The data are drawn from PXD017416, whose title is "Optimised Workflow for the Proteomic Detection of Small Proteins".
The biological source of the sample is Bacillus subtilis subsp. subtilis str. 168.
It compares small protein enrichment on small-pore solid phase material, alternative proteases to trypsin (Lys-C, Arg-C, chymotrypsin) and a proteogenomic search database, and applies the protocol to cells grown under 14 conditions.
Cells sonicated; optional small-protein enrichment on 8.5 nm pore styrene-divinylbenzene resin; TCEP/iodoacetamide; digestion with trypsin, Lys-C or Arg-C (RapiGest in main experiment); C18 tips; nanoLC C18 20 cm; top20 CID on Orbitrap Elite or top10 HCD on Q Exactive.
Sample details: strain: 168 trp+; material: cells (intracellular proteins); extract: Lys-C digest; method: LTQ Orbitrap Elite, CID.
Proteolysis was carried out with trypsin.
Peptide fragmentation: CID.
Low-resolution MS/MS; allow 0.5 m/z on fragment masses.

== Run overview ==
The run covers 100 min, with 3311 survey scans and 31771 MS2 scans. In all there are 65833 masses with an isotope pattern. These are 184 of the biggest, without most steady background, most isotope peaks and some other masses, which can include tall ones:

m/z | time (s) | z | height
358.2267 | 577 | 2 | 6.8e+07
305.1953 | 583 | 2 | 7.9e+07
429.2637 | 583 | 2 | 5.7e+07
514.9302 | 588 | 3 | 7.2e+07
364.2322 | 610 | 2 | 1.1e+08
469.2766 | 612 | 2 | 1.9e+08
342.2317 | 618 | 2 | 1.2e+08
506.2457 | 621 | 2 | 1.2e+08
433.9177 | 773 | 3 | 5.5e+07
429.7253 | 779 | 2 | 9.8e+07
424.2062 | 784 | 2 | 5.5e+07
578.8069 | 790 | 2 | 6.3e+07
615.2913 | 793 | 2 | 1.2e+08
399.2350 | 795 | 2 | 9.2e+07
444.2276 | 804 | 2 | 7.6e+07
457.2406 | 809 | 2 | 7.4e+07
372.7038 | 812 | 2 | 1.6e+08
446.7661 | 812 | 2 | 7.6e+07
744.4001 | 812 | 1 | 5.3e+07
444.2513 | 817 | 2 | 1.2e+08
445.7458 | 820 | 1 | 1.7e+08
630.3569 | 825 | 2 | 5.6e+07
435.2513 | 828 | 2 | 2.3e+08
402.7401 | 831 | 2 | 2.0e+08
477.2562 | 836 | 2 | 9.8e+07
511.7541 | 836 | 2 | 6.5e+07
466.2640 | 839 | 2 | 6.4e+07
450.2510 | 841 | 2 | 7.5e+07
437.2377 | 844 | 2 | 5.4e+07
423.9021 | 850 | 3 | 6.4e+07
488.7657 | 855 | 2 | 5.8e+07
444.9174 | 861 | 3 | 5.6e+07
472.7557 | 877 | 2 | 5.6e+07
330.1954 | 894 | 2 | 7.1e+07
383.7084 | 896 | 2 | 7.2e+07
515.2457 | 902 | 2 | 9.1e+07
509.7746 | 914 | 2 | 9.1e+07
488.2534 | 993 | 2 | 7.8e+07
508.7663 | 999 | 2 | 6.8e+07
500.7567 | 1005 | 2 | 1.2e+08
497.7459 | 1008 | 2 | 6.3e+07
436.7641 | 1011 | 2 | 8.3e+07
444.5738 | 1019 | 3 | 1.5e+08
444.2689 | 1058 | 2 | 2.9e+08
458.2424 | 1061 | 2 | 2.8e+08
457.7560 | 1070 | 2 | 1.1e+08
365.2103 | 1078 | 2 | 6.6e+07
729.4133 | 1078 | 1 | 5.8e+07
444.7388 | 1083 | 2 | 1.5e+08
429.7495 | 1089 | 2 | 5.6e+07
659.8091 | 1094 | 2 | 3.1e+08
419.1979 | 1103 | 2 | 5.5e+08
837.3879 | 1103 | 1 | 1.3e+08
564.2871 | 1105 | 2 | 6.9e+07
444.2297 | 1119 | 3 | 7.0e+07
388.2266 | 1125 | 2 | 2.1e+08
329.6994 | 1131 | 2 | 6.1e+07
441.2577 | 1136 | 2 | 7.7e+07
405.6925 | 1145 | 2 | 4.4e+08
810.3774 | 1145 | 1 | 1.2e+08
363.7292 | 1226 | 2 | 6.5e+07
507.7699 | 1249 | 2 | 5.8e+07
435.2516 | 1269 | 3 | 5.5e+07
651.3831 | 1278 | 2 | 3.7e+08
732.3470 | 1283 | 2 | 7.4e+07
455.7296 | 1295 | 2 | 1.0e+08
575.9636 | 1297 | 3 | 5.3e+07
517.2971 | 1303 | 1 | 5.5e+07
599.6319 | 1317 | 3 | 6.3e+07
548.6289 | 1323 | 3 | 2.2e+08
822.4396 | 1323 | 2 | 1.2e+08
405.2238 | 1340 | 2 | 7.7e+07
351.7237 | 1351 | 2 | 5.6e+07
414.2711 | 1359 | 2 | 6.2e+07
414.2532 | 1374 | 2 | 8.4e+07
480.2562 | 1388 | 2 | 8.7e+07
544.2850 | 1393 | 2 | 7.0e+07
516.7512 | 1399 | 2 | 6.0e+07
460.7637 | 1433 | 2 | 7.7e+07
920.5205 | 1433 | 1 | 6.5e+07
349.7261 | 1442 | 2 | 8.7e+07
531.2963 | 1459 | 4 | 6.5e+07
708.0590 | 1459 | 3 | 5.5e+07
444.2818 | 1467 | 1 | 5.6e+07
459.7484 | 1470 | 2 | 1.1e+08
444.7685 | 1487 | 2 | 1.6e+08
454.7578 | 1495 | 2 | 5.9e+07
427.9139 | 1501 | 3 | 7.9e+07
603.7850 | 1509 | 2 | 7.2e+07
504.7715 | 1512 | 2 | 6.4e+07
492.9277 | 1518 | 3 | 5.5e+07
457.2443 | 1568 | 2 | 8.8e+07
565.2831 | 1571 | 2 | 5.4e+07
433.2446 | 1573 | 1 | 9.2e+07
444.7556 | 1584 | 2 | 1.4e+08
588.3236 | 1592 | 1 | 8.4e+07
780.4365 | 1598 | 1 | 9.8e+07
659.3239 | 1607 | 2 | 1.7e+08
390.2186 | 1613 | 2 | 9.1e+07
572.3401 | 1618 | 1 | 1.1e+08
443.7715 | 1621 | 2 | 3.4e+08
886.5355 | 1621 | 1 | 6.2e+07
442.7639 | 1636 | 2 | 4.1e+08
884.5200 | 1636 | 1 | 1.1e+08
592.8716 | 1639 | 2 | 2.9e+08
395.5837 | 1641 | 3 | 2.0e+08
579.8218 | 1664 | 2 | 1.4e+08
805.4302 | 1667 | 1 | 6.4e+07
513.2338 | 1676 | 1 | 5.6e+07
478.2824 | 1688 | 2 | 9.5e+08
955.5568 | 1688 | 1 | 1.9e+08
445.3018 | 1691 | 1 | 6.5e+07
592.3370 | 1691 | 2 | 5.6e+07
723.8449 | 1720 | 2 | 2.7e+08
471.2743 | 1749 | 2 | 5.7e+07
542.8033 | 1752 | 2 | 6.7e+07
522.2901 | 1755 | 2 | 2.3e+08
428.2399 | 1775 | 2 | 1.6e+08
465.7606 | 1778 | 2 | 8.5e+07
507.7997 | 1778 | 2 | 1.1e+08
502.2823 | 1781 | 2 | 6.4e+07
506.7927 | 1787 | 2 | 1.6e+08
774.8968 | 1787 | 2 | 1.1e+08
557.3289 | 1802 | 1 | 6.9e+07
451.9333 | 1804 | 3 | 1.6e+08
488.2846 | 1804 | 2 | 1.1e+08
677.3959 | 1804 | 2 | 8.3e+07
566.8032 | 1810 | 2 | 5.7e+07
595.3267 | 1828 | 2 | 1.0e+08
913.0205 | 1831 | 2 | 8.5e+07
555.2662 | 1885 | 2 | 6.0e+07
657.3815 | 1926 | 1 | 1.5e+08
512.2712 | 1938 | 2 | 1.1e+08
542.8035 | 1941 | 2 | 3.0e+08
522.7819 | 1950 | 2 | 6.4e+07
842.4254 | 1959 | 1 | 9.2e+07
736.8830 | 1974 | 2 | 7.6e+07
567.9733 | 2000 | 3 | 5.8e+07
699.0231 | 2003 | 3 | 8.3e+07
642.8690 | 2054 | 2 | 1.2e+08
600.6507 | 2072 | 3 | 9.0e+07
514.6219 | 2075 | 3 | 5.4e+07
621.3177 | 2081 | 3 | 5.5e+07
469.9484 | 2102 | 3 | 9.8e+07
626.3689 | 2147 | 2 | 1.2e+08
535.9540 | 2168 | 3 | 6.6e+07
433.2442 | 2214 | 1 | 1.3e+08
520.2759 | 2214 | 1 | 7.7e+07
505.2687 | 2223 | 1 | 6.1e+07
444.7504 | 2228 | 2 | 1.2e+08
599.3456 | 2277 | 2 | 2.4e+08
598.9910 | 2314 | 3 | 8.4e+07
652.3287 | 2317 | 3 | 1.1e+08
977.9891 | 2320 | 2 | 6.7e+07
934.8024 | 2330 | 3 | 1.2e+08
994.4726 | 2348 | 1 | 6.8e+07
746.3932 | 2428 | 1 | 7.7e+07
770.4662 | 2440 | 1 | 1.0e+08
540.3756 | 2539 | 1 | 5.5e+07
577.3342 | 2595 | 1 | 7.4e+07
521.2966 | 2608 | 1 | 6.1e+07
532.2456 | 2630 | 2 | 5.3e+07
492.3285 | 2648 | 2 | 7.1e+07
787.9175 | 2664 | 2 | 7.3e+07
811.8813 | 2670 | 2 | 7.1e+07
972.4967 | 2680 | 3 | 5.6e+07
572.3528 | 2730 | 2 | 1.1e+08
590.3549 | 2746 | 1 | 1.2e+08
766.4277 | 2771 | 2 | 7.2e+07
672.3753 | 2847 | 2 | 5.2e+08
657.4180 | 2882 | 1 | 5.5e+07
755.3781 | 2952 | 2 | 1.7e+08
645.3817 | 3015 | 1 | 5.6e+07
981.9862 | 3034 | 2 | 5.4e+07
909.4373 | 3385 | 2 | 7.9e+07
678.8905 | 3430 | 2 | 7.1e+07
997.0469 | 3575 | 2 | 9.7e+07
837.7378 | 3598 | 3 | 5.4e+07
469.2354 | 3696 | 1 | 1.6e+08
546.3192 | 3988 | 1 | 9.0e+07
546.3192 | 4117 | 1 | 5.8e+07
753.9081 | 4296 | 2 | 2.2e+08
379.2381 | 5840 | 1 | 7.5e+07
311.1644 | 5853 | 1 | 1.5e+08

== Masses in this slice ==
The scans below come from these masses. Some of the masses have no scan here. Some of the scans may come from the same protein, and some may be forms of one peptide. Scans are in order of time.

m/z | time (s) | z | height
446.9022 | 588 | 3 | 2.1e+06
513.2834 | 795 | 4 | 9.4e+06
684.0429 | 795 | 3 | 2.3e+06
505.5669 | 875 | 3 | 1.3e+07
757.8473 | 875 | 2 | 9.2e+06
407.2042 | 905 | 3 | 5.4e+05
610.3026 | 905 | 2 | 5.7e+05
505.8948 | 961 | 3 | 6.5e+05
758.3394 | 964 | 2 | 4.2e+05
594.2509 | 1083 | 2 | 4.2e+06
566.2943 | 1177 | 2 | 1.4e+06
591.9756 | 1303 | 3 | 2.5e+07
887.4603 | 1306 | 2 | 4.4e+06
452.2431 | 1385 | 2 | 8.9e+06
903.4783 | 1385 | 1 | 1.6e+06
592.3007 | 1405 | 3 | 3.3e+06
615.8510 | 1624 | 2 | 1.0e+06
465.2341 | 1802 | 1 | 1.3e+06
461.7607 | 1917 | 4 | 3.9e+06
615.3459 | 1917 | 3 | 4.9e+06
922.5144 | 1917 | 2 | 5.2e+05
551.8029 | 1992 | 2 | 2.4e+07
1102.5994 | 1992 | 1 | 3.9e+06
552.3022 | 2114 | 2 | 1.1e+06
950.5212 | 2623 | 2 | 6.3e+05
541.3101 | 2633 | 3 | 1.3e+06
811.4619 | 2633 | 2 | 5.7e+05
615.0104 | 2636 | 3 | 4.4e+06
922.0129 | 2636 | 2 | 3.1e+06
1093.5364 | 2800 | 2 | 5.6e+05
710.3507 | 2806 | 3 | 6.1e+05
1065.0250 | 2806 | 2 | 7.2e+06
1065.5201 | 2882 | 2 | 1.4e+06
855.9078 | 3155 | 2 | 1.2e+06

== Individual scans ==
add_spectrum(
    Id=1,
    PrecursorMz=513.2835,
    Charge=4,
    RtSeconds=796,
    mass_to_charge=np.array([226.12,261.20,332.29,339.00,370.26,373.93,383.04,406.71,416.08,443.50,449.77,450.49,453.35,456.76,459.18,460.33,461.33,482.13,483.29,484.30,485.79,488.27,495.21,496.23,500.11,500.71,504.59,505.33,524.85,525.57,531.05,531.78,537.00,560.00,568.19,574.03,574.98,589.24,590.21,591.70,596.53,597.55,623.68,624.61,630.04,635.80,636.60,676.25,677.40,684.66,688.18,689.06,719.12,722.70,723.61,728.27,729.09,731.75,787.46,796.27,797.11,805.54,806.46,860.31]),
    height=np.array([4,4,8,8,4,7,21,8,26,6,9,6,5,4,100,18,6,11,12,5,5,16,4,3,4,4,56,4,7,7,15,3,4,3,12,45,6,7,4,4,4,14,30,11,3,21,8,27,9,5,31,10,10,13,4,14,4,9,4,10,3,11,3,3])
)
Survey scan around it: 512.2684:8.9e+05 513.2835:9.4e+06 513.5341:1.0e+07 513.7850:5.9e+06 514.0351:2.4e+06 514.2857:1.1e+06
Annotated peaks: y2+ (261.20); y3+ (332.29); b3+ (370.26); b10+++ (383.04); b11+++ (416.08); b12+++ (459.18); b4+ (483.29); b4+ M+1 (484.30); b13+++ (488.27); b10++ (574.03); y5+ (589.24); b5+ (596.53); b16+++ (597.55); b11++ (623.68); y6+ (676.25); y6+ M+1 (677.40); b12++ (688.18); y13-H2O++ (719.12); b13-H2O++ (722.70); y13++ (728.27); b13++ (731.75); b14++ (796.27); y7+ (805.54); y7+ M+1 (806.46)
Candidate sequences: {"NRVILSHRAVVESEQANK": "99%"}
Protein: Small ribosomal subunit protein bS1 homolog (ypfD, P38494)

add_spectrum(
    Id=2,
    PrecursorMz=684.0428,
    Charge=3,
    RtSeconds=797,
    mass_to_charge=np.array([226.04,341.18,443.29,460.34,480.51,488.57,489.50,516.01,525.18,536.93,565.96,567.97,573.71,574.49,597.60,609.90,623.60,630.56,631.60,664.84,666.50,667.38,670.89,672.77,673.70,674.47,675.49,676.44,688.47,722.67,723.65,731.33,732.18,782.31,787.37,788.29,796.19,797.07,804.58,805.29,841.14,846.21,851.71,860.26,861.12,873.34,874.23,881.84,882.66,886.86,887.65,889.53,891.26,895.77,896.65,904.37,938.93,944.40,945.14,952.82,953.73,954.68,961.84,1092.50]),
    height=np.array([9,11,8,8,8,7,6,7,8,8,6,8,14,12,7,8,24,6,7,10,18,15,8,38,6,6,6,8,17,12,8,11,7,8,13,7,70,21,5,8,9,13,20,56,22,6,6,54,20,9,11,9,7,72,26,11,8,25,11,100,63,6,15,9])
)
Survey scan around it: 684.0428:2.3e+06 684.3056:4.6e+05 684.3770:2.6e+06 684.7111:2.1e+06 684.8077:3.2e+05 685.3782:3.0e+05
Same neutral mass as scan 1, at another charge and at about the same time. Recurring here: that scan's b11++, b13++, b14++, y6+ and y7+.
Annotated peaks: y4-NH3+ (443.29); y4+ (460.34); b10++ or b15+++ (573.71); b11++ (623.60); y12-H2O++ (675.49); y6+ (676.44); b13-H2O++ (722.67); b13++ (731.33); b14++ (796.19); y7+ (805.29); y15++ (841.14); b15++ (860.26); b16++ (895.77); y8+ (904.37); b17++ (952.82)
Candidate sequences: {"NRVILSHRAVVESEQANK": "99%"}
Protein: Small ribosomal subunit protein bS1 homolog (ypfD, P38494)

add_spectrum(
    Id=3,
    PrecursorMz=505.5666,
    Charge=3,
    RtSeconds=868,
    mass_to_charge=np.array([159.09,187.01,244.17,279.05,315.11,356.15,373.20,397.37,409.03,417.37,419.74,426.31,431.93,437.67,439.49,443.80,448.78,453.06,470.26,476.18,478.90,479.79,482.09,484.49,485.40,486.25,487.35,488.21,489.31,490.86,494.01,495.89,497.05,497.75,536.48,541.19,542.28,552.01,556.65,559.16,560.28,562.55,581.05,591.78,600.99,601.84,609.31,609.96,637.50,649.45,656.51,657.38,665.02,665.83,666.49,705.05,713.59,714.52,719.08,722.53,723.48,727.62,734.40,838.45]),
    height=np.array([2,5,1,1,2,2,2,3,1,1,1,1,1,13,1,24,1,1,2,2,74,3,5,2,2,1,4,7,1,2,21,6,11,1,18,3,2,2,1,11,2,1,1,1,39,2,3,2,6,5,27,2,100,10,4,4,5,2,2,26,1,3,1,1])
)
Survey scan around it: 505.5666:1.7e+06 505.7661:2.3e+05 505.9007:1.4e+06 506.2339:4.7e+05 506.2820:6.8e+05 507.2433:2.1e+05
Annotated peaks: b2+ (187.01); y6++ (397.37); y10-H2O+++ (437.67); y10+++ (443.80); y7++ (478.90); y11+++ (482.09); y8++ (536.48); b5-H2O+ (541.19); b5-H2O+ M+1 (542.28); b5+ (559.16); b5+ M+1 (560.28); y9++ (600.99); y5+ (637.50); b10++ (649.45); y10++ (665.02); y11++ (722.53)
Candidate sequences: {"ADQEDYRQYQAK": "99%"}
Protein: Small ribosomal subunit protein bS1 homolog (ypfD, P38494)

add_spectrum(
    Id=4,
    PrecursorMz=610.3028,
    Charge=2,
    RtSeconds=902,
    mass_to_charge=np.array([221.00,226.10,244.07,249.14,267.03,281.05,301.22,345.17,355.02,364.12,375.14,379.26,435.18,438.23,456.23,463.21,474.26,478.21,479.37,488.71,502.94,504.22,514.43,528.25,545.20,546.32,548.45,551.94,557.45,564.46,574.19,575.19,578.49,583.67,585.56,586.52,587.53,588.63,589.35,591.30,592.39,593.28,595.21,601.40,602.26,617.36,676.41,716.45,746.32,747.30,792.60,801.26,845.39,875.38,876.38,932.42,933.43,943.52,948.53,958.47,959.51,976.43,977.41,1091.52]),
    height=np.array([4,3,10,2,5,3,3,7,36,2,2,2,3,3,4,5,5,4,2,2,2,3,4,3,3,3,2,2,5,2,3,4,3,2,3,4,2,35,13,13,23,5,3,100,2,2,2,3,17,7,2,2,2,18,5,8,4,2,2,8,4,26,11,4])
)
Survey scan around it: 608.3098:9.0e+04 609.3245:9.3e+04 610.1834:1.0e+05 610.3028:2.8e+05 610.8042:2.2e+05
Annotated peaks: y2-H2O+ (226.10); y2+ (244.07); y3+ (345.17); b3+ (375.14); y4-H2O+ (456.23); y4+ (474.26); b4+ (504.22); a5+ (589.35); precursor-H2O++ (601.40); b5+ (617.36); y6+ (716.45); b6+ (746.32); b6+ M+1 (747.30); y7+ (845.39); b7+ (875.38); b7+ M+1 (876.38); b8-H2O+ (958.47); b8+ (976.43); b8+ M+1 (977.41)
Candidate sequences: {"SMRELEETPK": "99%"}
Protein: Small ribosomal subunit protein bS1 homolog (ypfD, P38494)

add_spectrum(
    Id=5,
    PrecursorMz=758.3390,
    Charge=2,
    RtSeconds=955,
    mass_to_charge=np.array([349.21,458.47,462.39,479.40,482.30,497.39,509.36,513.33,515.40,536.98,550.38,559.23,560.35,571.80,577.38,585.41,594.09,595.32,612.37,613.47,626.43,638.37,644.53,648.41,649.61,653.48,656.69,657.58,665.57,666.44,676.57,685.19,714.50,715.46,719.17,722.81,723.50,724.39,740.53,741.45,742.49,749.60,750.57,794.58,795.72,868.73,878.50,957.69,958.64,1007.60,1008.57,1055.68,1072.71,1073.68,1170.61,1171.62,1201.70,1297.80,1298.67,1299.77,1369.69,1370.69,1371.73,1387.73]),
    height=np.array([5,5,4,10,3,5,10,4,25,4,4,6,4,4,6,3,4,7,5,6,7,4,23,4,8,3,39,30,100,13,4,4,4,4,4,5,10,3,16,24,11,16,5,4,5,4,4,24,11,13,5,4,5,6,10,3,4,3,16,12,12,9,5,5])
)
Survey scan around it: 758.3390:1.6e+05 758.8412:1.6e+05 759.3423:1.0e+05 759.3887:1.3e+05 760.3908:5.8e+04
Annotated peaks: y7++ (479.40); y4+ (509.36); y8++ (536.98); b5+ (559.23); y5+ (638.37); y10-H2O++ (656.69); y10++ (665.57); precursor-H2O++ (749.60); y6+ (794.58); b7+ (878.50); y7+ (957.69); y7+ M+1 (958.64); b8+ (1007.60); b8+ M+1 (1008.57); y8-NH3+ (1055.68); y8+ (1072.71); b9+ (1170.61); b9+ M+1 (1171.62); y9+ (1201.70); b10+ (1298.67); b10+ M+1 (1299.77); b11+ (1369.69); b11+ M+1 (1370.69)
Candidate sequences: {"ADQEDYRQ[Deamidated]YQAK": "95%"}
Protein: Small ribosomal subunit protein bS1 homolog (ypfD, P38494)

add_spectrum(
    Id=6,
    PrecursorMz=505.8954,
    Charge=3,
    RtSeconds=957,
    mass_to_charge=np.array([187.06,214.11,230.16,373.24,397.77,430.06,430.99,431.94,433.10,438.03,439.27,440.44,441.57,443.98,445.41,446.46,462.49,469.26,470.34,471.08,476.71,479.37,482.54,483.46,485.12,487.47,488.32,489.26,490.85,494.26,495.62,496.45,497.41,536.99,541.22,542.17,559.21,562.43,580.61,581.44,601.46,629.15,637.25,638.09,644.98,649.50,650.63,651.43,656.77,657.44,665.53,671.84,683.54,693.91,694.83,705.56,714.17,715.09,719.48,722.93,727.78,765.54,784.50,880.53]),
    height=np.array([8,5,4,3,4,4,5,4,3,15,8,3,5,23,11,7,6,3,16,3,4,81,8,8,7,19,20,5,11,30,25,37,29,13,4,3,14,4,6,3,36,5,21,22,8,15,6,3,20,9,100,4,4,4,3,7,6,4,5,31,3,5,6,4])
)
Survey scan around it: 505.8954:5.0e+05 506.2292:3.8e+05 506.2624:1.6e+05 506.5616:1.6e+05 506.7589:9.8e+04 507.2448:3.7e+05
The same neutral mass as scan 5, in a different charge state and at about the same time. A modification may sit on another residue here, which would move the fragments between the two sites. Shared peaks include that scan's b5+, y5+, y7++, y8++ and y10++.
Annotated peaks: b2+ (187.06); y6++ (397.77); b4+ or y10+++ (443.98); y7++ (479.37); y8++ (536.99); b5+ (559.21); y9++ (601.46); y5+ (638.09); b10++ (649.50); y10++ (665.53); y11++ (722.93)
Candidate sequences: {"ADQEDYRQYQ[Deamidated]AK": "50%", "ADQEDYRQ[Deamidated]YQAK": "35%"}
The peaks do not settle the modification site.
Protein: Small ribosomal subunit protein bS1 homolog (ypfD, P38494)

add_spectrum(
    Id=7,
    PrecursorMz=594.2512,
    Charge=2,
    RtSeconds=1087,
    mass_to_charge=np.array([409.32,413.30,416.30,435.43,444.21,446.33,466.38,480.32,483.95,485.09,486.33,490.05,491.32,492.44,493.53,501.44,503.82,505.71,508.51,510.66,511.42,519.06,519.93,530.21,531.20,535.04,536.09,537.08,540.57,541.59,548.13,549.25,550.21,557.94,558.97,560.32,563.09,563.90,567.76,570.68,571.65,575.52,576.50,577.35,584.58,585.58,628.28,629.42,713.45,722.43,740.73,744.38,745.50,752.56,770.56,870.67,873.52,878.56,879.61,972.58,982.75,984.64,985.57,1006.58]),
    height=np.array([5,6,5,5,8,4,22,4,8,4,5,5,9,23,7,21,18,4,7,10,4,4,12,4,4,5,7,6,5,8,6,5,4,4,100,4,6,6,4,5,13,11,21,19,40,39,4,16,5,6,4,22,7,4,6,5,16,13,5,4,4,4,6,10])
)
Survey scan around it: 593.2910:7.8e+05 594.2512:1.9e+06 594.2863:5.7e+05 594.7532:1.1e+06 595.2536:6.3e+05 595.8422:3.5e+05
Relative to scan 5, the neutral mass is about 328.18 Da lighter. The peaks in common include that scan's b7+. Moved by the same mass, divided by the ion's charge: scan 5's y6+ to 466.38 (y3+ here), y7+ to 629.42 (y4+ here), y8+ to 744.38 (y5+ here), y9+ to 873.52 (y6+ here), y10++ to 501.44 (y7++ here).
Annotated peaks: b4+ (444.21); y3+ (466.38); y7-H2O++ (492.44); y7++ (501.44); b8++ (503.82); y8++ (558.97); y4+ (629.42); b6+ (722.43); y5+ (744.38); y5+ M+1 (745.50); y6+ (873.52); b7+ (878.56); b7+ M+1 (879.61); b8+ (1006.58)
Candidate sequences: {"ADQEDYRQY": "99%"}
Protein: Small ribosomal subunit protein bS1 homolog (ypfD, P38494)

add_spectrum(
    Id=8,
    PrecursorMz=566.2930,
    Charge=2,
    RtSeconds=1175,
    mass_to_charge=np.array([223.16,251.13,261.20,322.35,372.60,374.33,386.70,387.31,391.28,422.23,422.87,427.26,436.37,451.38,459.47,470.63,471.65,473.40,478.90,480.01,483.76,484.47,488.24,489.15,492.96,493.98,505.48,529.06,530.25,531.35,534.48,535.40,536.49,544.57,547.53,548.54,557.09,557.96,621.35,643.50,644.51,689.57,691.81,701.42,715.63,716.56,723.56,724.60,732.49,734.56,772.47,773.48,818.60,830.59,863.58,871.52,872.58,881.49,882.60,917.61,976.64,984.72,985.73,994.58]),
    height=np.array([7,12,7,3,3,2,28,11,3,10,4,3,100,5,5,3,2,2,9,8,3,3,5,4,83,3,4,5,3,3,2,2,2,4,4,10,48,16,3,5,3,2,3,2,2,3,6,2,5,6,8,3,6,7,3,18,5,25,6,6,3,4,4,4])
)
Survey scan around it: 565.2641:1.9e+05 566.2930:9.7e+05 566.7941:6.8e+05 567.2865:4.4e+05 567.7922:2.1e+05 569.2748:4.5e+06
Annotated peaks: a2+ (223.16); b2+ (251.13); y2+ (261.20); b7++ (386.70); b4-H2O+ (391.28); b8++ (436.37); b5-H2O+ (488.24); b9++ (492.96); precursor-H2O++ (557.09); b6+ (643.50); b7+ (772.47); b7+ M+1 (773.48); y8-H2O+ (863.58); b8+ (871.52); b8+ M+1 (872.58); y8+ (881.49); y8+ M+1 (882.60); y9-H2O+ (976.64); b9+ (984.72); y9+ (994.58)
Candidate sequences: {"HIGTPHEVLE": "99%"}
Protein: Small ribosomal subunit protein bS1 homolog (ypfD, P38494)

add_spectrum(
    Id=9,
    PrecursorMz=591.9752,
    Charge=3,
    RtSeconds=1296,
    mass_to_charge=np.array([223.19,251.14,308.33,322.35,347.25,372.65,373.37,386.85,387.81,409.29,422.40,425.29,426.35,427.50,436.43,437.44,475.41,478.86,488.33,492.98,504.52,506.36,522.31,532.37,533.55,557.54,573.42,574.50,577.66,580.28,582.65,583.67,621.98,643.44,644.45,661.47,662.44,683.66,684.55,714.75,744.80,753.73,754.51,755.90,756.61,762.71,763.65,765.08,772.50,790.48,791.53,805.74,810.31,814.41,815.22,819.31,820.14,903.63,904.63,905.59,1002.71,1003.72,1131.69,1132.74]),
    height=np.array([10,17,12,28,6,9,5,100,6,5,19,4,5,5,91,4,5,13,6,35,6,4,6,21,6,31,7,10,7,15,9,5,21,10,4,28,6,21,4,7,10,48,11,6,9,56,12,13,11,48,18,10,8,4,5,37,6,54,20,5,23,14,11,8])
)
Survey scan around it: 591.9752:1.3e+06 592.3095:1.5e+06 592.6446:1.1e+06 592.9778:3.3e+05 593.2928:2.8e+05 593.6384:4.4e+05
Relative to scan 8, the neutral mass is about 642.33 Da heavier. Recurring here: that scan's b2+, b6+, b7+, b7++, b8++ and b9++. Shifted by that mass: scan 8's y2+ to 903.63 (y8+ here).
Annotated peaks: a2+ (223.19); b2+ (251.14); b3+ (308.33); b6++ (322.35); y3+ (347.25); b7++ (386.85); b4+ (409.29); b8-H2O++ (427.50); b8++ (436.43); y4+ (475.41); b5-H2O+ (488.33); b9++ (492.98); b5+ (506.36); y5+ (532.37); y5+ M+1 (533.55); b10++ (557.54); b11++ (621.98); b6+ (643.44); y6+ (661.47); y6+ M+1 (662.44); y12++ (683.66); y14-H2O++ (753.73); y14++ (762.71); b14++ (765.08); b7+ (772.50); y7+ (790.48); y7+ M+1 (791.53); b15-H2O++ (805.74); y15++ (819.31); y8+ (903.63); y8+ M+1 (904.63); y9+ (1002.71); y9+ M+1 (1003.72); y10+ (1131.69); y10+ M+1 (1132.74)
Candidate sequences: {"HIGTPHEVLEEGQTVK": "99%"}
Protein: Small ribosomal subunit protein bS1 homolog (ypfD, P38494)

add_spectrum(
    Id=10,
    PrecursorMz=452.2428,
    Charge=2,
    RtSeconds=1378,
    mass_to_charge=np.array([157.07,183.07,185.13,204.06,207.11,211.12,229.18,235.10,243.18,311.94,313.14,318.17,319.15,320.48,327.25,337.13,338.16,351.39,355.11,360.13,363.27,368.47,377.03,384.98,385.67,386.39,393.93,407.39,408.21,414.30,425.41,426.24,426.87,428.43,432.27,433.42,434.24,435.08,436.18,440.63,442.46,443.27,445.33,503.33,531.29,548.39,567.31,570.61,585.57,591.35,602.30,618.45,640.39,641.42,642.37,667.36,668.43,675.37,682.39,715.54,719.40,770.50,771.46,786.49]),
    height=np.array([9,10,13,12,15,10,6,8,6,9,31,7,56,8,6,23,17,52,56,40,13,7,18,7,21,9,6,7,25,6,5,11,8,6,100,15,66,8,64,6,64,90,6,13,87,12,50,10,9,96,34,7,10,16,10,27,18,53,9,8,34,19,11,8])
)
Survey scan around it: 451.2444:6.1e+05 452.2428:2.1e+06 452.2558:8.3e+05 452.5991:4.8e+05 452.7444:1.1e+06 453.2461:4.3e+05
Annotated peaks: y2+ (204.06); b2-H2O+ (211.12); b2+ (229.18); y3+ (319.15); b4-H2O+ (355.11); y4-H2O+ (414.30); y4+ (432.27); y4+ M+1 (433.42); precursor-H2O++ (443.27); y5+ (531.29); b6-H2O+ (567.31); y6+ (618.45); y7+ (675.37); b7-H2O+ (682.39)
Candidate sequences: {"EVGSVLDGK": "99%"}
Protein: Small ribosomal subunit protein bS1 homolog (ypfD, P38494)

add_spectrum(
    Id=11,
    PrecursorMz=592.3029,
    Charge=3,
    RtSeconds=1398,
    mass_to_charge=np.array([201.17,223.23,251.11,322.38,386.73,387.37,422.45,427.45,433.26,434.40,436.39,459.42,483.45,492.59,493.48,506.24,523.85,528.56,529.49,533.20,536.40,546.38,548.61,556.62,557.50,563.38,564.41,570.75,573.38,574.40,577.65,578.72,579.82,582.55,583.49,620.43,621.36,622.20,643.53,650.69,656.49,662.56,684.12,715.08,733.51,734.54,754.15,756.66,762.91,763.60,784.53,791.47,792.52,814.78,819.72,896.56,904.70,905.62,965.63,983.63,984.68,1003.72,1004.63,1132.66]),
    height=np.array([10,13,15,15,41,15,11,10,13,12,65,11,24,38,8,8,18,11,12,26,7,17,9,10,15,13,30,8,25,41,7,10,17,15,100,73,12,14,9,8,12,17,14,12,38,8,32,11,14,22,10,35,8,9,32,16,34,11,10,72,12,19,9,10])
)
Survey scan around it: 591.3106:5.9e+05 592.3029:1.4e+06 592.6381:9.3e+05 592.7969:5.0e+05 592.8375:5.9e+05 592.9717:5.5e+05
Compared with scan 9, the neutral mass is about 0.98 Da heavier. Recurring here: that scan's b7++, b8++, b9++, b10++, b11++, y12++, y14++ and y15++.
Annotated peaks: a2+ (223.23); b2+ (251.11); b6++ (322.38); b7++ (386.73); b8-H2O++ (427.45); b8++ (436.39); y4-NH3+ (459.42); b9++ (492.59); b5+ (506.24); b10-H2O++ (548.61); b10++ (557.50); b11++ (622.20); b6+ (643.53); b12++ (650.69); y6+ (662.56); y12++ (684.12); b13++ (715.08); b14-H2O++ (756.66); y14++ (762.91); y7+ (791.47); y7+ M+1 (792.52); y15++ (819.72); y8+ (904.70); y8+ M+1 (905.62); y9+ (1003.72); y9+ M+1 (1004.63); y10+ (1132.66)
Candidate sequences: {"HIGTPHEVLEEGQ[Deamidated]TVK": "95%"}
Protein: Small ribosomal subunit protein bS1 homolog (ypfD, P38494)

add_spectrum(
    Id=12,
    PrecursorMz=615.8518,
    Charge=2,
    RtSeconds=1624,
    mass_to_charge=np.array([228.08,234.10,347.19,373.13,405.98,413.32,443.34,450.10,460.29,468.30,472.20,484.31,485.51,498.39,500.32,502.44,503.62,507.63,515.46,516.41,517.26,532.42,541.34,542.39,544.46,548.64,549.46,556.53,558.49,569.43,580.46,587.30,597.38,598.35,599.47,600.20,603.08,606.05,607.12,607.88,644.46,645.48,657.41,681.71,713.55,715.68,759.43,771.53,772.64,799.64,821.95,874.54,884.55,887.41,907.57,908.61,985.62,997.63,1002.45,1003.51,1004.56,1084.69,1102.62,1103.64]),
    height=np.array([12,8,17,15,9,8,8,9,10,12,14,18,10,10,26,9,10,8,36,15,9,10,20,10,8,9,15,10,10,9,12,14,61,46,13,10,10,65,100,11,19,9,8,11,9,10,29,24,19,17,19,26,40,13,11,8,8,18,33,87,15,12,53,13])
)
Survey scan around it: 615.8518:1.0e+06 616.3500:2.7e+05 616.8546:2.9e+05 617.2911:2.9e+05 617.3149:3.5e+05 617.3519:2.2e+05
Annotated peaks: b2+ (228.08); y2+ (234.10); y3+ (347.19); y4-NH3+ (443.34); y4+ (460.29); b4+ (472.20); y9++ (502.44); b5+ (587.30); precursor-H2O++ (607.12); y6+ (644.46); y6+ M+1 (645.48); y7+ (759.43); b7+ (771.53); y8+ (874.54); b8+ (884.55); y9-H2O+ (985.62); b9+ (997.63); y9+ (1003.51); y9+ M+1 (1004.56); b10+ (1084.69); y10+ (1102.62); y10+ M+1 (1103.64)
Candidate sequences: {"KVEDDALILSK": "99%"}
Protein: Small ribosomal subunit protein bS1 homolog (ypfD, P38494)

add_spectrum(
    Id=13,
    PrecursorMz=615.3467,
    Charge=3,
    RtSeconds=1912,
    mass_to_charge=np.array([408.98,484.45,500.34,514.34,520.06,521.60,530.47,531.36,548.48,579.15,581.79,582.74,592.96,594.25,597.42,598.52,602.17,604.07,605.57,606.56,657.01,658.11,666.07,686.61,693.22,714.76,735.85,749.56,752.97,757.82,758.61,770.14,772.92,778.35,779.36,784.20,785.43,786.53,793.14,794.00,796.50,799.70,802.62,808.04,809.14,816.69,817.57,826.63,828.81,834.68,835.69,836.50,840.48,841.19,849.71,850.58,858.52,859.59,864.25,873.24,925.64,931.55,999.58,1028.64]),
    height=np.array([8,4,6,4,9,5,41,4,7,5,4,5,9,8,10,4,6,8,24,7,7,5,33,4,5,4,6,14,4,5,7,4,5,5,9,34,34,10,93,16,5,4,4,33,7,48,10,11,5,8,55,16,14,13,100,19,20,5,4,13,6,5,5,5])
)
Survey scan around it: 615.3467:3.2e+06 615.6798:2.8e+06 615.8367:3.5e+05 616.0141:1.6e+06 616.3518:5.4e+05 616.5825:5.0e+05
Annotated peaks: b5+ (514.34); y9++ (530.47); b10++ (592.96); y11++ (666.07); b13++ (749.56); y13++ (772.92); b14-H2O++ (784.20); b14++ (793.14); y14++ or y7+ (816.69); b15-H2O++ (840.48); b15++ (849.71); y15++ (873.24); b9+ (1028.64)
Candidate sequences: {"VLSVDRDNERISLSIK": "99%"}
Protein: Small ribosomal subunit protein bS1 homolog (ypfD, P38494)

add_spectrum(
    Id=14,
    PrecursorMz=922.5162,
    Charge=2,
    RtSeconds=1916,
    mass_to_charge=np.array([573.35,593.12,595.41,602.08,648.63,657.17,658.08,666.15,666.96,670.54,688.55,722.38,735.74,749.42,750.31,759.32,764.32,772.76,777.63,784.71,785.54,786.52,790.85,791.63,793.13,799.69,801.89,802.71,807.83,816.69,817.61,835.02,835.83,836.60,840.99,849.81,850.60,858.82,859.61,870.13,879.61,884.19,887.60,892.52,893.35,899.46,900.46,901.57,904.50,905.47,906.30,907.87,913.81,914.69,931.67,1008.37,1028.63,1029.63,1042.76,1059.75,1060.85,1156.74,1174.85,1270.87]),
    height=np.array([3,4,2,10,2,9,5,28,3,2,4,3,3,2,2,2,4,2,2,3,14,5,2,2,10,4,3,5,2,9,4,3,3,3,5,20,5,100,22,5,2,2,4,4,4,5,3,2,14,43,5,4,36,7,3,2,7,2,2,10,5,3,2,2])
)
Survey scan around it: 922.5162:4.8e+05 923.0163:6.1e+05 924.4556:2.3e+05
The same neutral mass as scan 13, in a different charge state and at about the same time. The peaks in common include that scan's b9+, b14++, b15++ and y11++.
Annotated peaks: y11-H2O++ (657.17); y11++ (666.15); b6+ (670.54); b7+ (785.54); b7+ M+1 (786.52); b14++ (793.13); y7-NH3+ (799.69); y7+ or y14++ (816.69); b15++ (849.81); precursor-H2O++ (913.81); b9+ (1028.63); b9+ M+1 (1029.63); y9-NH3+ (1042.76); y9+ (1059.75); y9+ M+1 (1060.85)
Candidate sequences: {"VLSVDRDNERISLSIK": "99%"}
Protein: Small ribosomal subunit protein bS1 homolog (ypfD, P38494)

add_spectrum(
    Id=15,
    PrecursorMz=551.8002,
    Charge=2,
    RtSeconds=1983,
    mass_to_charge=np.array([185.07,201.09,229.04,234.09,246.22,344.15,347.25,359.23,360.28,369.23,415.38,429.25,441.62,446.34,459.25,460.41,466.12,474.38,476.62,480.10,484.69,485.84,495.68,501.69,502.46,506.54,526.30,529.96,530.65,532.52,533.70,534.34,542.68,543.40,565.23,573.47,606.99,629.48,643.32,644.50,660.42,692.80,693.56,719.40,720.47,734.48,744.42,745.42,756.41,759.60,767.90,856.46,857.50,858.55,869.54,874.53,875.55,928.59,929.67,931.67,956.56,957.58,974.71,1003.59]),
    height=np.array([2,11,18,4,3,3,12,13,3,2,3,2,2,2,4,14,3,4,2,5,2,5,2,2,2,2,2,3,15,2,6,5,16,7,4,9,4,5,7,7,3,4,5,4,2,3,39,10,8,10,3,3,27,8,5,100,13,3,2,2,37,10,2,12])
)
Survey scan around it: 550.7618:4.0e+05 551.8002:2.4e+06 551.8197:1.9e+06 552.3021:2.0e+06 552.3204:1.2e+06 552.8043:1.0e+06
Against scan 12, the neutral mass is about 128.10 Da lighter. Shared peaks include scan 12's y2+, y3+, y4+, y6+, y7+, y8+ and y9+. Shifted by that mass: that scan's b4+ to 344.15 (b3+ here), b5+ to 459.25 (b4+ here), b7+ to 643.32 (b6+ here), b8+ to 756.41 (b7+ here), b9+ to 869.54 (b8+ here).
Annotated peaks: a2+ (201.09); b2+ (229.04); y2+ (234.09); b3+ (344.15); y3+ (347.25); b4+ (459.25); y4+ (460.41); precursor-H2O++ (542.68); y5+ (573.47); b6+ (643.32); y6+ (644.50); b7+ (756.41); y7+ (759.60); y8-H2O+ (856.46); y8-NH3+ (857.50); y8-NH3+ M+1 (858.55); b8+ (869.54); y8+ (874.53); y8+ M+1 (875.55); a9+ (928.59); b9+ (956.56); b9+ M+1 (957.58); y9+ (1003.59)
Candidate sequences: {"VEDDALILSK": "90%"}
Protein: Small ribosomal subunit protein bS1 homolog (ypfD, P38494)

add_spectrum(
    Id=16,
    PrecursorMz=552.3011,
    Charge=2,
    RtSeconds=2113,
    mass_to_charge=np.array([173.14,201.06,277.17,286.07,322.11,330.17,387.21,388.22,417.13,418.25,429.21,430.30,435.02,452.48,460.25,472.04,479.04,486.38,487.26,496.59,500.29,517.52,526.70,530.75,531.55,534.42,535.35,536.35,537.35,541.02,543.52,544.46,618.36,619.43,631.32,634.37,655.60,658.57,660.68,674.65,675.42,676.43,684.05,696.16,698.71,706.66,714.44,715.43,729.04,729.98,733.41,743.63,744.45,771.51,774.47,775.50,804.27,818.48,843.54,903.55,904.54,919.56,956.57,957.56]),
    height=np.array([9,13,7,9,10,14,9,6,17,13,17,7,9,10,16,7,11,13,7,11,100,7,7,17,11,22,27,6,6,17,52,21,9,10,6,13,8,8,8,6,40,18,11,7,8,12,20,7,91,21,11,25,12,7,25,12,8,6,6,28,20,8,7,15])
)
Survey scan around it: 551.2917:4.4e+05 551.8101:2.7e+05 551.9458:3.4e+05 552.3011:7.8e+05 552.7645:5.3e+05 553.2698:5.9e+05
Relative to scan 10, this peptide measures about 200.12 Da heavier. The peaks in common include scan 10's y6+ and y7+. Moved by the same mass: that scan's b2+ to 429.21 (b4+ here).
Annotated peaks: a2+ (173.14); b2+ (201.06); b3+ (330.17); b4+ (429.21); y9++ (452.48); b5+ (486.38); precursor-H2O++ (543.52); y6+ (618.36); y7+ (675.42); y7+ M+1 (676.43); y8+ (774.47); y8+ M+1 (775.50); y9+ (903.55); y9+ M+1 (904.54); b10+ (957.56)
Candidate sequences: {"SLEVGSVLDGK": "99%"}
Protein: Small ribosomal subunit protein bS1 homolog (ypfD, P38494)

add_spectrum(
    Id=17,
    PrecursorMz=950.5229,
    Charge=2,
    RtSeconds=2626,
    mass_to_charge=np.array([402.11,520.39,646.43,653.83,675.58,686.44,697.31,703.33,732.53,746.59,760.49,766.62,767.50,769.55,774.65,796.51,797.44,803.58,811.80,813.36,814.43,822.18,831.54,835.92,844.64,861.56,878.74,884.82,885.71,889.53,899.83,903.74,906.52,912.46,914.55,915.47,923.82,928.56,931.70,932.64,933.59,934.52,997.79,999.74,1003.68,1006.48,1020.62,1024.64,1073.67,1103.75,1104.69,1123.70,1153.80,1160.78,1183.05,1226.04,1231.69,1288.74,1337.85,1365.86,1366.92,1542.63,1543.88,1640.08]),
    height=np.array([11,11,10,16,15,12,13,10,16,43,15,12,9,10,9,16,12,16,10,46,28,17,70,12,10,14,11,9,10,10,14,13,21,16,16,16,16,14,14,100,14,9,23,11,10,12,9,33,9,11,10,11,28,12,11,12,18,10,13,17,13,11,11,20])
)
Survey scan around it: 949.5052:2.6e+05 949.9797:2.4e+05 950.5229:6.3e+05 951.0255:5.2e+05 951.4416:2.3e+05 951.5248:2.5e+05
Annotated peaks: -
Candidate sequences: unknown

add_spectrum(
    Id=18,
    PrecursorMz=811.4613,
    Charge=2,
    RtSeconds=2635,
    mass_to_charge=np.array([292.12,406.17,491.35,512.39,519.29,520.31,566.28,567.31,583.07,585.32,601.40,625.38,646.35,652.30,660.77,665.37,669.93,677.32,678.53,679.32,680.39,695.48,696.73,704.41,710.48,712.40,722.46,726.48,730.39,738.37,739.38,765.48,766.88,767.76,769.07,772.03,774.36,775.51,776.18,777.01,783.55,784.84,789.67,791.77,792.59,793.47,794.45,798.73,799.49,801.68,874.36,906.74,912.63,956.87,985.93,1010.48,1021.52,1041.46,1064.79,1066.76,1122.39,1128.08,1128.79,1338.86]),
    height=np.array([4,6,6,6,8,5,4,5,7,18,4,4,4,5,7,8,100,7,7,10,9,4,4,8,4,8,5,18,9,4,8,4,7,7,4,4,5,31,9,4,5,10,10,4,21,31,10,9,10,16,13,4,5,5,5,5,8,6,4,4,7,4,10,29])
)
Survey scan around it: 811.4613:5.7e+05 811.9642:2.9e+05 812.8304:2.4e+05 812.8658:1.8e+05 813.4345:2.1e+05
Annotated peaks: y4+ (512.39); y5+ (625.38); y12++ (669.93); y6-NH3+ (695.48); b7+ (710.48); y6+ (712.40); y13++ (726.48); y7+ (799.49); y8+ (912.63); y10+ (1128.79); y12+ (1338.86)
Candidate sequences: {"GIIPISELSSLHVEK": "99%"}
Protein: Small ribosomal subunit protein bS1 homolog (ypfD, P38494)

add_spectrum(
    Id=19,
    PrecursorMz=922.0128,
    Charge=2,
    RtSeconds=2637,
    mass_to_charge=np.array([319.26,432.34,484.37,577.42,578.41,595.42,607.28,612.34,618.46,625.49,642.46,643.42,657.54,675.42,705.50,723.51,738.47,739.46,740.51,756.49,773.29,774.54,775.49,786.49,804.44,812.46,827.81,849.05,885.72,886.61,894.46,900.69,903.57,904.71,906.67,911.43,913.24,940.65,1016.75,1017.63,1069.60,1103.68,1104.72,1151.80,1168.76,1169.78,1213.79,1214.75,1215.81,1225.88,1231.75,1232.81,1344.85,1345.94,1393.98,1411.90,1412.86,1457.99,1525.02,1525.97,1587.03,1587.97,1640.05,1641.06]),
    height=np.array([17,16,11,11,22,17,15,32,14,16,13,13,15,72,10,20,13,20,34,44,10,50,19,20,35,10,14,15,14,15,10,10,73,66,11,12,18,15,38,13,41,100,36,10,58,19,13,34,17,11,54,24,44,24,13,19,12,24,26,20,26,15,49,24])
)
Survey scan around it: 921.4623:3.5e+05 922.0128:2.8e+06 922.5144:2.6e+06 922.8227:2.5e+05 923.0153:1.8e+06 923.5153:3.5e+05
Against scan 16, this peptide measures about 739.42 Da heavier. The peaks in common include scan 16's y6+, y7+, y8+ and y9+. Shifted by that mass: scan 16's b2+ to 940.65 (b8+ here), b3+ to 1069.60 (b9+ here), b4+ to 1168.76 (b10+ here), b5+ to 1225.88 (b11+ here).
Annotated peaks: y3+ (319.26); y4+ (432.34); b5-NH3+ (595.42); b5+ (612.34); y6+ (618.46); y7+ (675.42); b6-NH3+ (723.51); b6+ (740.51); y8+ (774.54); y8+ M+1 (775.49); b16++ or y16-H2O++ (849.05); y9+ (903.57); precursor-H2O++ (913.24); b8+ (940.65); y10+ (1016.75); y10+ M+1 (1017.63); b9+ (1069.60); y11+ (1103.68); y11+ M+1 (1104.72); b10-NH3+ (1151.80); b10+ (1168.76); b10+ M+1 (1169.78); y12-H2O+ (1213.79); y12-NH3+ (1214.75); y12-NH3+ M+1 (1215.81); b11+ (1225.88); y12+ (1231.75); y12+ M+1 (1232.81); y13+ (1344.85); y13+ M+1 (1345.94); b13+ (1411.90); b13+ M+1 (1412.86); y14+ (1457.99); b14+ (1525.02); b14+ M+1 (1525.97); y15+ (1587.03); y15+ M+1 (1587.97); b15+ (1640.05); b15+ M+1 (1641.06)
Candidate sequences: {"KQELLQSLEVGSVLDGK": "99%"}
Protein: Small ribosomal subunit protein bS1 homolog (ypfD, P38494)

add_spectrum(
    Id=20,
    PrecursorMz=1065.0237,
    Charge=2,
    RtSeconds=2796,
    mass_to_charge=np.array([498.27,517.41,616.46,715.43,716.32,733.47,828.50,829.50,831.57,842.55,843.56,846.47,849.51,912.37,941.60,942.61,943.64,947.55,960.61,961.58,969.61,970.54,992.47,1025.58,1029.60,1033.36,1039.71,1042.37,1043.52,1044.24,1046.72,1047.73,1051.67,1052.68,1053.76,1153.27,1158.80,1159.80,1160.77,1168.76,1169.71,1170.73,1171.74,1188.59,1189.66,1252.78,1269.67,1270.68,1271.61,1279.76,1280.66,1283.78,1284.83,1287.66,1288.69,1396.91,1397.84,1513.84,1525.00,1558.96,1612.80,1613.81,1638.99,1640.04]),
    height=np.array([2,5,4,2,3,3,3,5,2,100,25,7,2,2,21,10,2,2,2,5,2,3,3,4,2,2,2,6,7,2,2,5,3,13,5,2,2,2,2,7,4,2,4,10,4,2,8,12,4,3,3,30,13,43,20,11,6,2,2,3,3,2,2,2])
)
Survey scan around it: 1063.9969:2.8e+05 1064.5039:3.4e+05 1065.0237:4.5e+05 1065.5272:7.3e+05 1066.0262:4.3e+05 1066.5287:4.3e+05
Annotated peaks: y5+ (517.41); y6+ (616.46); b6-NH3+ (716.32); b6+ (733.47); b7-H2O+ (828.50); b7-NH3+ (829.50); y8+ (842.55); y8+ M+1 (843.56); b7+ (846.47); y9+ (941.60); y9+ M+1 (942.61); b8+ (961.58); b9-NH3+ (1043.52); y10-H2O+ (1051.67); y10-NH3+ (1052.68); y10-NH3+ M+1 (1053.76); y11+ (1168.76); y11+ M+1 (1169.71); b10+ (1188.59); b10+ M+1 (1189.66); b11-H2O+ (1269.67); b11-NH3+ (1270.68); b11-NH3+ M+1 (1271.61); y12+ (1283.78); y12+ M+1 (1284.83); b11+ (1287.66); b11+ M+1 (1288.69); y13+ (1396.91); y13+ M+1 (1397.84); b13+ (1513.84); y14+ (1525.00); b14+ (1612.80); b14+ M+1 (1613.81); y15+ (1638.99); y15+ M+1 (1640.04)
Candidate sequences: {"TEEMNQIDVQVPEVGDVVK": "99%"}
Protein: Small ribosomal subunit protein bS1 homolog (ypfD, P38494)

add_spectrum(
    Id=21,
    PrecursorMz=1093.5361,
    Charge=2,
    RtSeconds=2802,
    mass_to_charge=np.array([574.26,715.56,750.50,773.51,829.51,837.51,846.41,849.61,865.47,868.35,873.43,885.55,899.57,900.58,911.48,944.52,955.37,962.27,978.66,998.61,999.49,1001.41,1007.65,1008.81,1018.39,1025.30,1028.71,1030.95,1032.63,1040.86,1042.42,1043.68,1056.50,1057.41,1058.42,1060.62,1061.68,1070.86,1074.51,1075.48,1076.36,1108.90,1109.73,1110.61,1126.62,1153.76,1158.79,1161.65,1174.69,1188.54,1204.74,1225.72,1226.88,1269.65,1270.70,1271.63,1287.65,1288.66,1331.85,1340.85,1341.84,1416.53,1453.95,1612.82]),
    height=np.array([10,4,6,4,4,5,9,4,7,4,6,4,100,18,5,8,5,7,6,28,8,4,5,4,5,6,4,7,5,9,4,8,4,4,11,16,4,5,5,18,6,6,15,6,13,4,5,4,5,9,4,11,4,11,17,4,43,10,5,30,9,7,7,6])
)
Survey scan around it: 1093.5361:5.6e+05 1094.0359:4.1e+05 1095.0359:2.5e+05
Annotated peaks: y5+ (574.26); b7-NH3+ (829.51); b7+ (846.41); y8+ (899.57); y8+ M+1 (900.58); b8-NH3+ (944.52); y17++ (978.66); y9+ (998.61); y9+ M+1 (999.49); b9-H2O+ (1042.42); b9+ (1060.62); b9+ M+1 (1061.68); y10-NH3+ (1109.73); y10-NH3+ M+1 (1110.61); y10+ (1126.62); b10+ (1188.54); y11+ (1225.72); y11+ M+1 (1226.88); b11-H2O+ (1269.65); b11-NH3+ (1270.70); b11-NH3+ M+1 (1271.63); b11+ (1287.65); b11+ M+1 (1288.66); y12+ (1340.85); y12+ M+1 (1341.84); y13+ (1453.95); b14+ (1612.82)
Candidate sequences: {"TEEMNQIDVQVPEVGD[Carbamidomethyl]VVK": "35%"}
Protein: Small ribosomal subunit protein bS1 homolog (ypfD, P38494), if the peptide is right

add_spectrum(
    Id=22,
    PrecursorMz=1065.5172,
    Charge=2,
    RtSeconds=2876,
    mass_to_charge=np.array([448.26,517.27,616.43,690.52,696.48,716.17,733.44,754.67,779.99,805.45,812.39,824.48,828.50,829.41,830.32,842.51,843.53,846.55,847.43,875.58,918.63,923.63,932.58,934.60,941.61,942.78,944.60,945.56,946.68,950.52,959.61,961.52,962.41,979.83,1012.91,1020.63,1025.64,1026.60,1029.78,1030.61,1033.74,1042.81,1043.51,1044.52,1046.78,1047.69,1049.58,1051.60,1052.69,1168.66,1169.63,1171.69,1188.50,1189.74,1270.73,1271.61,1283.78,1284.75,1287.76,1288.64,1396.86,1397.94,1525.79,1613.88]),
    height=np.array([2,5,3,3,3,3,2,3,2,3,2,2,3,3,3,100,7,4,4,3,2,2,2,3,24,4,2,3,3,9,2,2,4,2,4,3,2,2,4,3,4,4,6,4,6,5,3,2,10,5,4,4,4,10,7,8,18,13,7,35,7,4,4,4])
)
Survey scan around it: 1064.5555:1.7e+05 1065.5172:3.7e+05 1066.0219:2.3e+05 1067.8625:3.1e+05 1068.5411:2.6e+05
Relative to scan 20, this peptide measures about 0.99 Da heavier. Recurring here: that scan's y5+, y6+, y8+, y9+, y11+, y12+ and y13+.
Annotated peaks: y5+ (517.27); y6+ (616.43); y8-H2O+ (824.48); b7-H2O+ (829.41); y8+ (842.51); y8+ M+1 (843.53); b7+ (847.43); y9-H2O+ (923.63); y9+ (941.61); y9+ M+1 (942.78); b8-NH3+ (945.56); y17++ (950.52); b8+ (962.41); b9-H2O+ (1043.51); y10-H2O+ (1051.60); y10-NH3+ (1052.69); y11+ (1168.66); y11+ M+1 (1169.63); b10+ (1189.74); b11-NH3+ (1271.61); y12+ (1283.78); y12+ M+1 (1284.75); b11+ (1288.64); y13+ (1396.86); y13+ M+1 (1397.94); y14+ (1525.79); b14+ (1613.88)
Candidate sequences: {"TEEMNQ[Deamidated]IDVQVPEVGDVVK": "70%", "TEEMN[Deamidated]QIDVQVPEVGDVVK": "20%"}
The peaks do not settle the modification site.
Protein: Small ribosomal subunit protein bS1 homolog (ypfD, P38494)

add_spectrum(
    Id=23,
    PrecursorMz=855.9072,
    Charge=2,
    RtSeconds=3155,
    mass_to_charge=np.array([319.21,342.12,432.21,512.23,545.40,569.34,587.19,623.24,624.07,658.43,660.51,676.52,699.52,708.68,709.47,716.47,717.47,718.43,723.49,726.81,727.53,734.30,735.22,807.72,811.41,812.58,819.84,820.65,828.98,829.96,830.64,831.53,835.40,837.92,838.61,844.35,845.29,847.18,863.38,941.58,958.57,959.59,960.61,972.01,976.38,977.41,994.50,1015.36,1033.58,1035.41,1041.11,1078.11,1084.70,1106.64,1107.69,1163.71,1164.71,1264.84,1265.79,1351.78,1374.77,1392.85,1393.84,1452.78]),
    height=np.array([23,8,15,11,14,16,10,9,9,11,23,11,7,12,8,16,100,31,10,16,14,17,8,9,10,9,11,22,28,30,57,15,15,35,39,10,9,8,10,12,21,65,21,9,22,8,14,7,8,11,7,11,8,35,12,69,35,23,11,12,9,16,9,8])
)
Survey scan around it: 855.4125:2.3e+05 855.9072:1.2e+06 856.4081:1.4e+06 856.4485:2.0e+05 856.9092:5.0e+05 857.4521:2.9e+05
Annotated peaks: y3+ (319.21); b3-H2O+ (342.12); y4+ (432.21); y5+ (545.40); b6-H2O+ (587.19); y6+ (660.51); y13++ (676.52); y7-H2O+ (699.52); y7+ (717.47); y7+ M+1 (718.43); b7-H2O+ (734.30); b7-H2O+ M+1 (735.22); y8+ (830.64); y8+ M+1 (831.53); precursor-H2O++ (847.18); b8-H2O+ (863.38); y9-H2O+ (941.58); y9+ (959.59); y9+ M+1 (960.61); b9+ (994.50); b10-H2O+ (1033.58); y10+ (1106.64); y10+ M+1 (1107.69); y11+ (1163.71); y11+ M+1 (1164.71); y12+ (1264.84); y12+ M+1 (1265.79); y13+ (1351.78); b13-H2O+ (1374.77); b13+ (1392.85); b13+ M+1 (1393.84); y14+ (1452.78)
Candidate sequences: {"EETSTGFQ[Deamidated]LGDLIGDK": "98%"}
Protein: Small ribosomal subunit protein bS1 homolog (ypfD, P38494)

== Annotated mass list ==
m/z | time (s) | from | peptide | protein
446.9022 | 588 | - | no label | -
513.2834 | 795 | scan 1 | NRVILSHRAVVESEQANK | ypfD
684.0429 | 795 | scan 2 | NRVILSHRAVVESEQANK | ypfD
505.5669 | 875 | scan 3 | ADQEDYRQYQAK | ypfD
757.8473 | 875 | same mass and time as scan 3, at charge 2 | ADQEDYRQYQAK | ypfD
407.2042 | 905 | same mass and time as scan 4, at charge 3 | SMRELEETPK | ypfD
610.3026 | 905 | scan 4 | SMRELEETPK | ypfD
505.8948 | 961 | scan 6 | ADQEDYRQYQ[Deamidated]AK (site uncertain) | ypfD
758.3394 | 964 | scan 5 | ADQEDYRQ[Deamidated]YQAK | ypfD
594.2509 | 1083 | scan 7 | ADQEDYRQY | ypfD
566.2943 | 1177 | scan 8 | HIGTPHEVLE | ypfD
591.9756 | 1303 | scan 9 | HIGTPHEVLEEGQTVK | ypfD
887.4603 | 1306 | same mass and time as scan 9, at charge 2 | HIGTPHEVLEEGQTVK | ypfD
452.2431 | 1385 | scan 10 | EVGSVLDGK | ypfD
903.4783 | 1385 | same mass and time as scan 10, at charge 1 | EVGSVLDGK | ypfD
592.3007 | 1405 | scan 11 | HIGTPHEVLEEGQ[Deamidated]TVK | ypfD
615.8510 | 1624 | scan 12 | KVEDDALILSK | ypfD
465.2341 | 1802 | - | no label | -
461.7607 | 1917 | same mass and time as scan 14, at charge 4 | VLSVDRDNERISLSIK | ypfD
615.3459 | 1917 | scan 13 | VLSVDRDNERISLSIK | ypfD
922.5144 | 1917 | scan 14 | VLSVDRDNERISLSIK | ypfD
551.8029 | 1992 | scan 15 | VEDDALILSK | ypfD
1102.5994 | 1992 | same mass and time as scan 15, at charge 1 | VEDDALILSK | ypfD
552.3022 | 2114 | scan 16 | SLEVGSVLDGK | ypfD
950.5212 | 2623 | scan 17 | no label | -
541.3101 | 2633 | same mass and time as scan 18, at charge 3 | GIIPISELSSLHVEK | ypfD
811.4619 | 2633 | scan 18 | GIIPISELSSLHVEK | ypfD
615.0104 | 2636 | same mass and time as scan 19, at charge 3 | KQELLQSLEVGSVLDGK | ypfD
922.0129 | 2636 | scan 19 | KQELLQSLEVGSVLDGK | ypfD
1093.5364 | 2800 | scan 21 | TEEMNQIDVQVPEVGD[Carbamidomethyl]VVK (only a guess) | ypfD, if the peptide is right
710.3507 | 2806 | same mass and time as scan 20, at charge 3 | TEEMNQIDVQVPEVGDVVK | ypfD
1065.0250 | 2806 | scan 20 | TEEMNQIDVQVPEVGDVVK | ypfD
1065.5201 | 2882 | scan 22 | TEEMNQ[Deamidated]IDVQVPEVGDVVK (site uncertain) | ypfD
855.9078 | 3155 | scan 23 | EETSTGFQ[Deamidated]LGDLIGDK | ypfD

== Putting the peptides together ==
- Scans 1, 2, 3, 4, 5, 6, 7, 8, 9, 10, 11, 12, 13, 14, 15, 16, 18, 19, 20, 22 and 23: 15 peptides of Small ribosomal subunit protein bS1 homolog (ypfD, P38494). These scans cover residues 2-20, 42-56, 73-83, 160-194, 241-256, 309-324 and 340-377 of its 382 residues. Scan 21 may belong here too.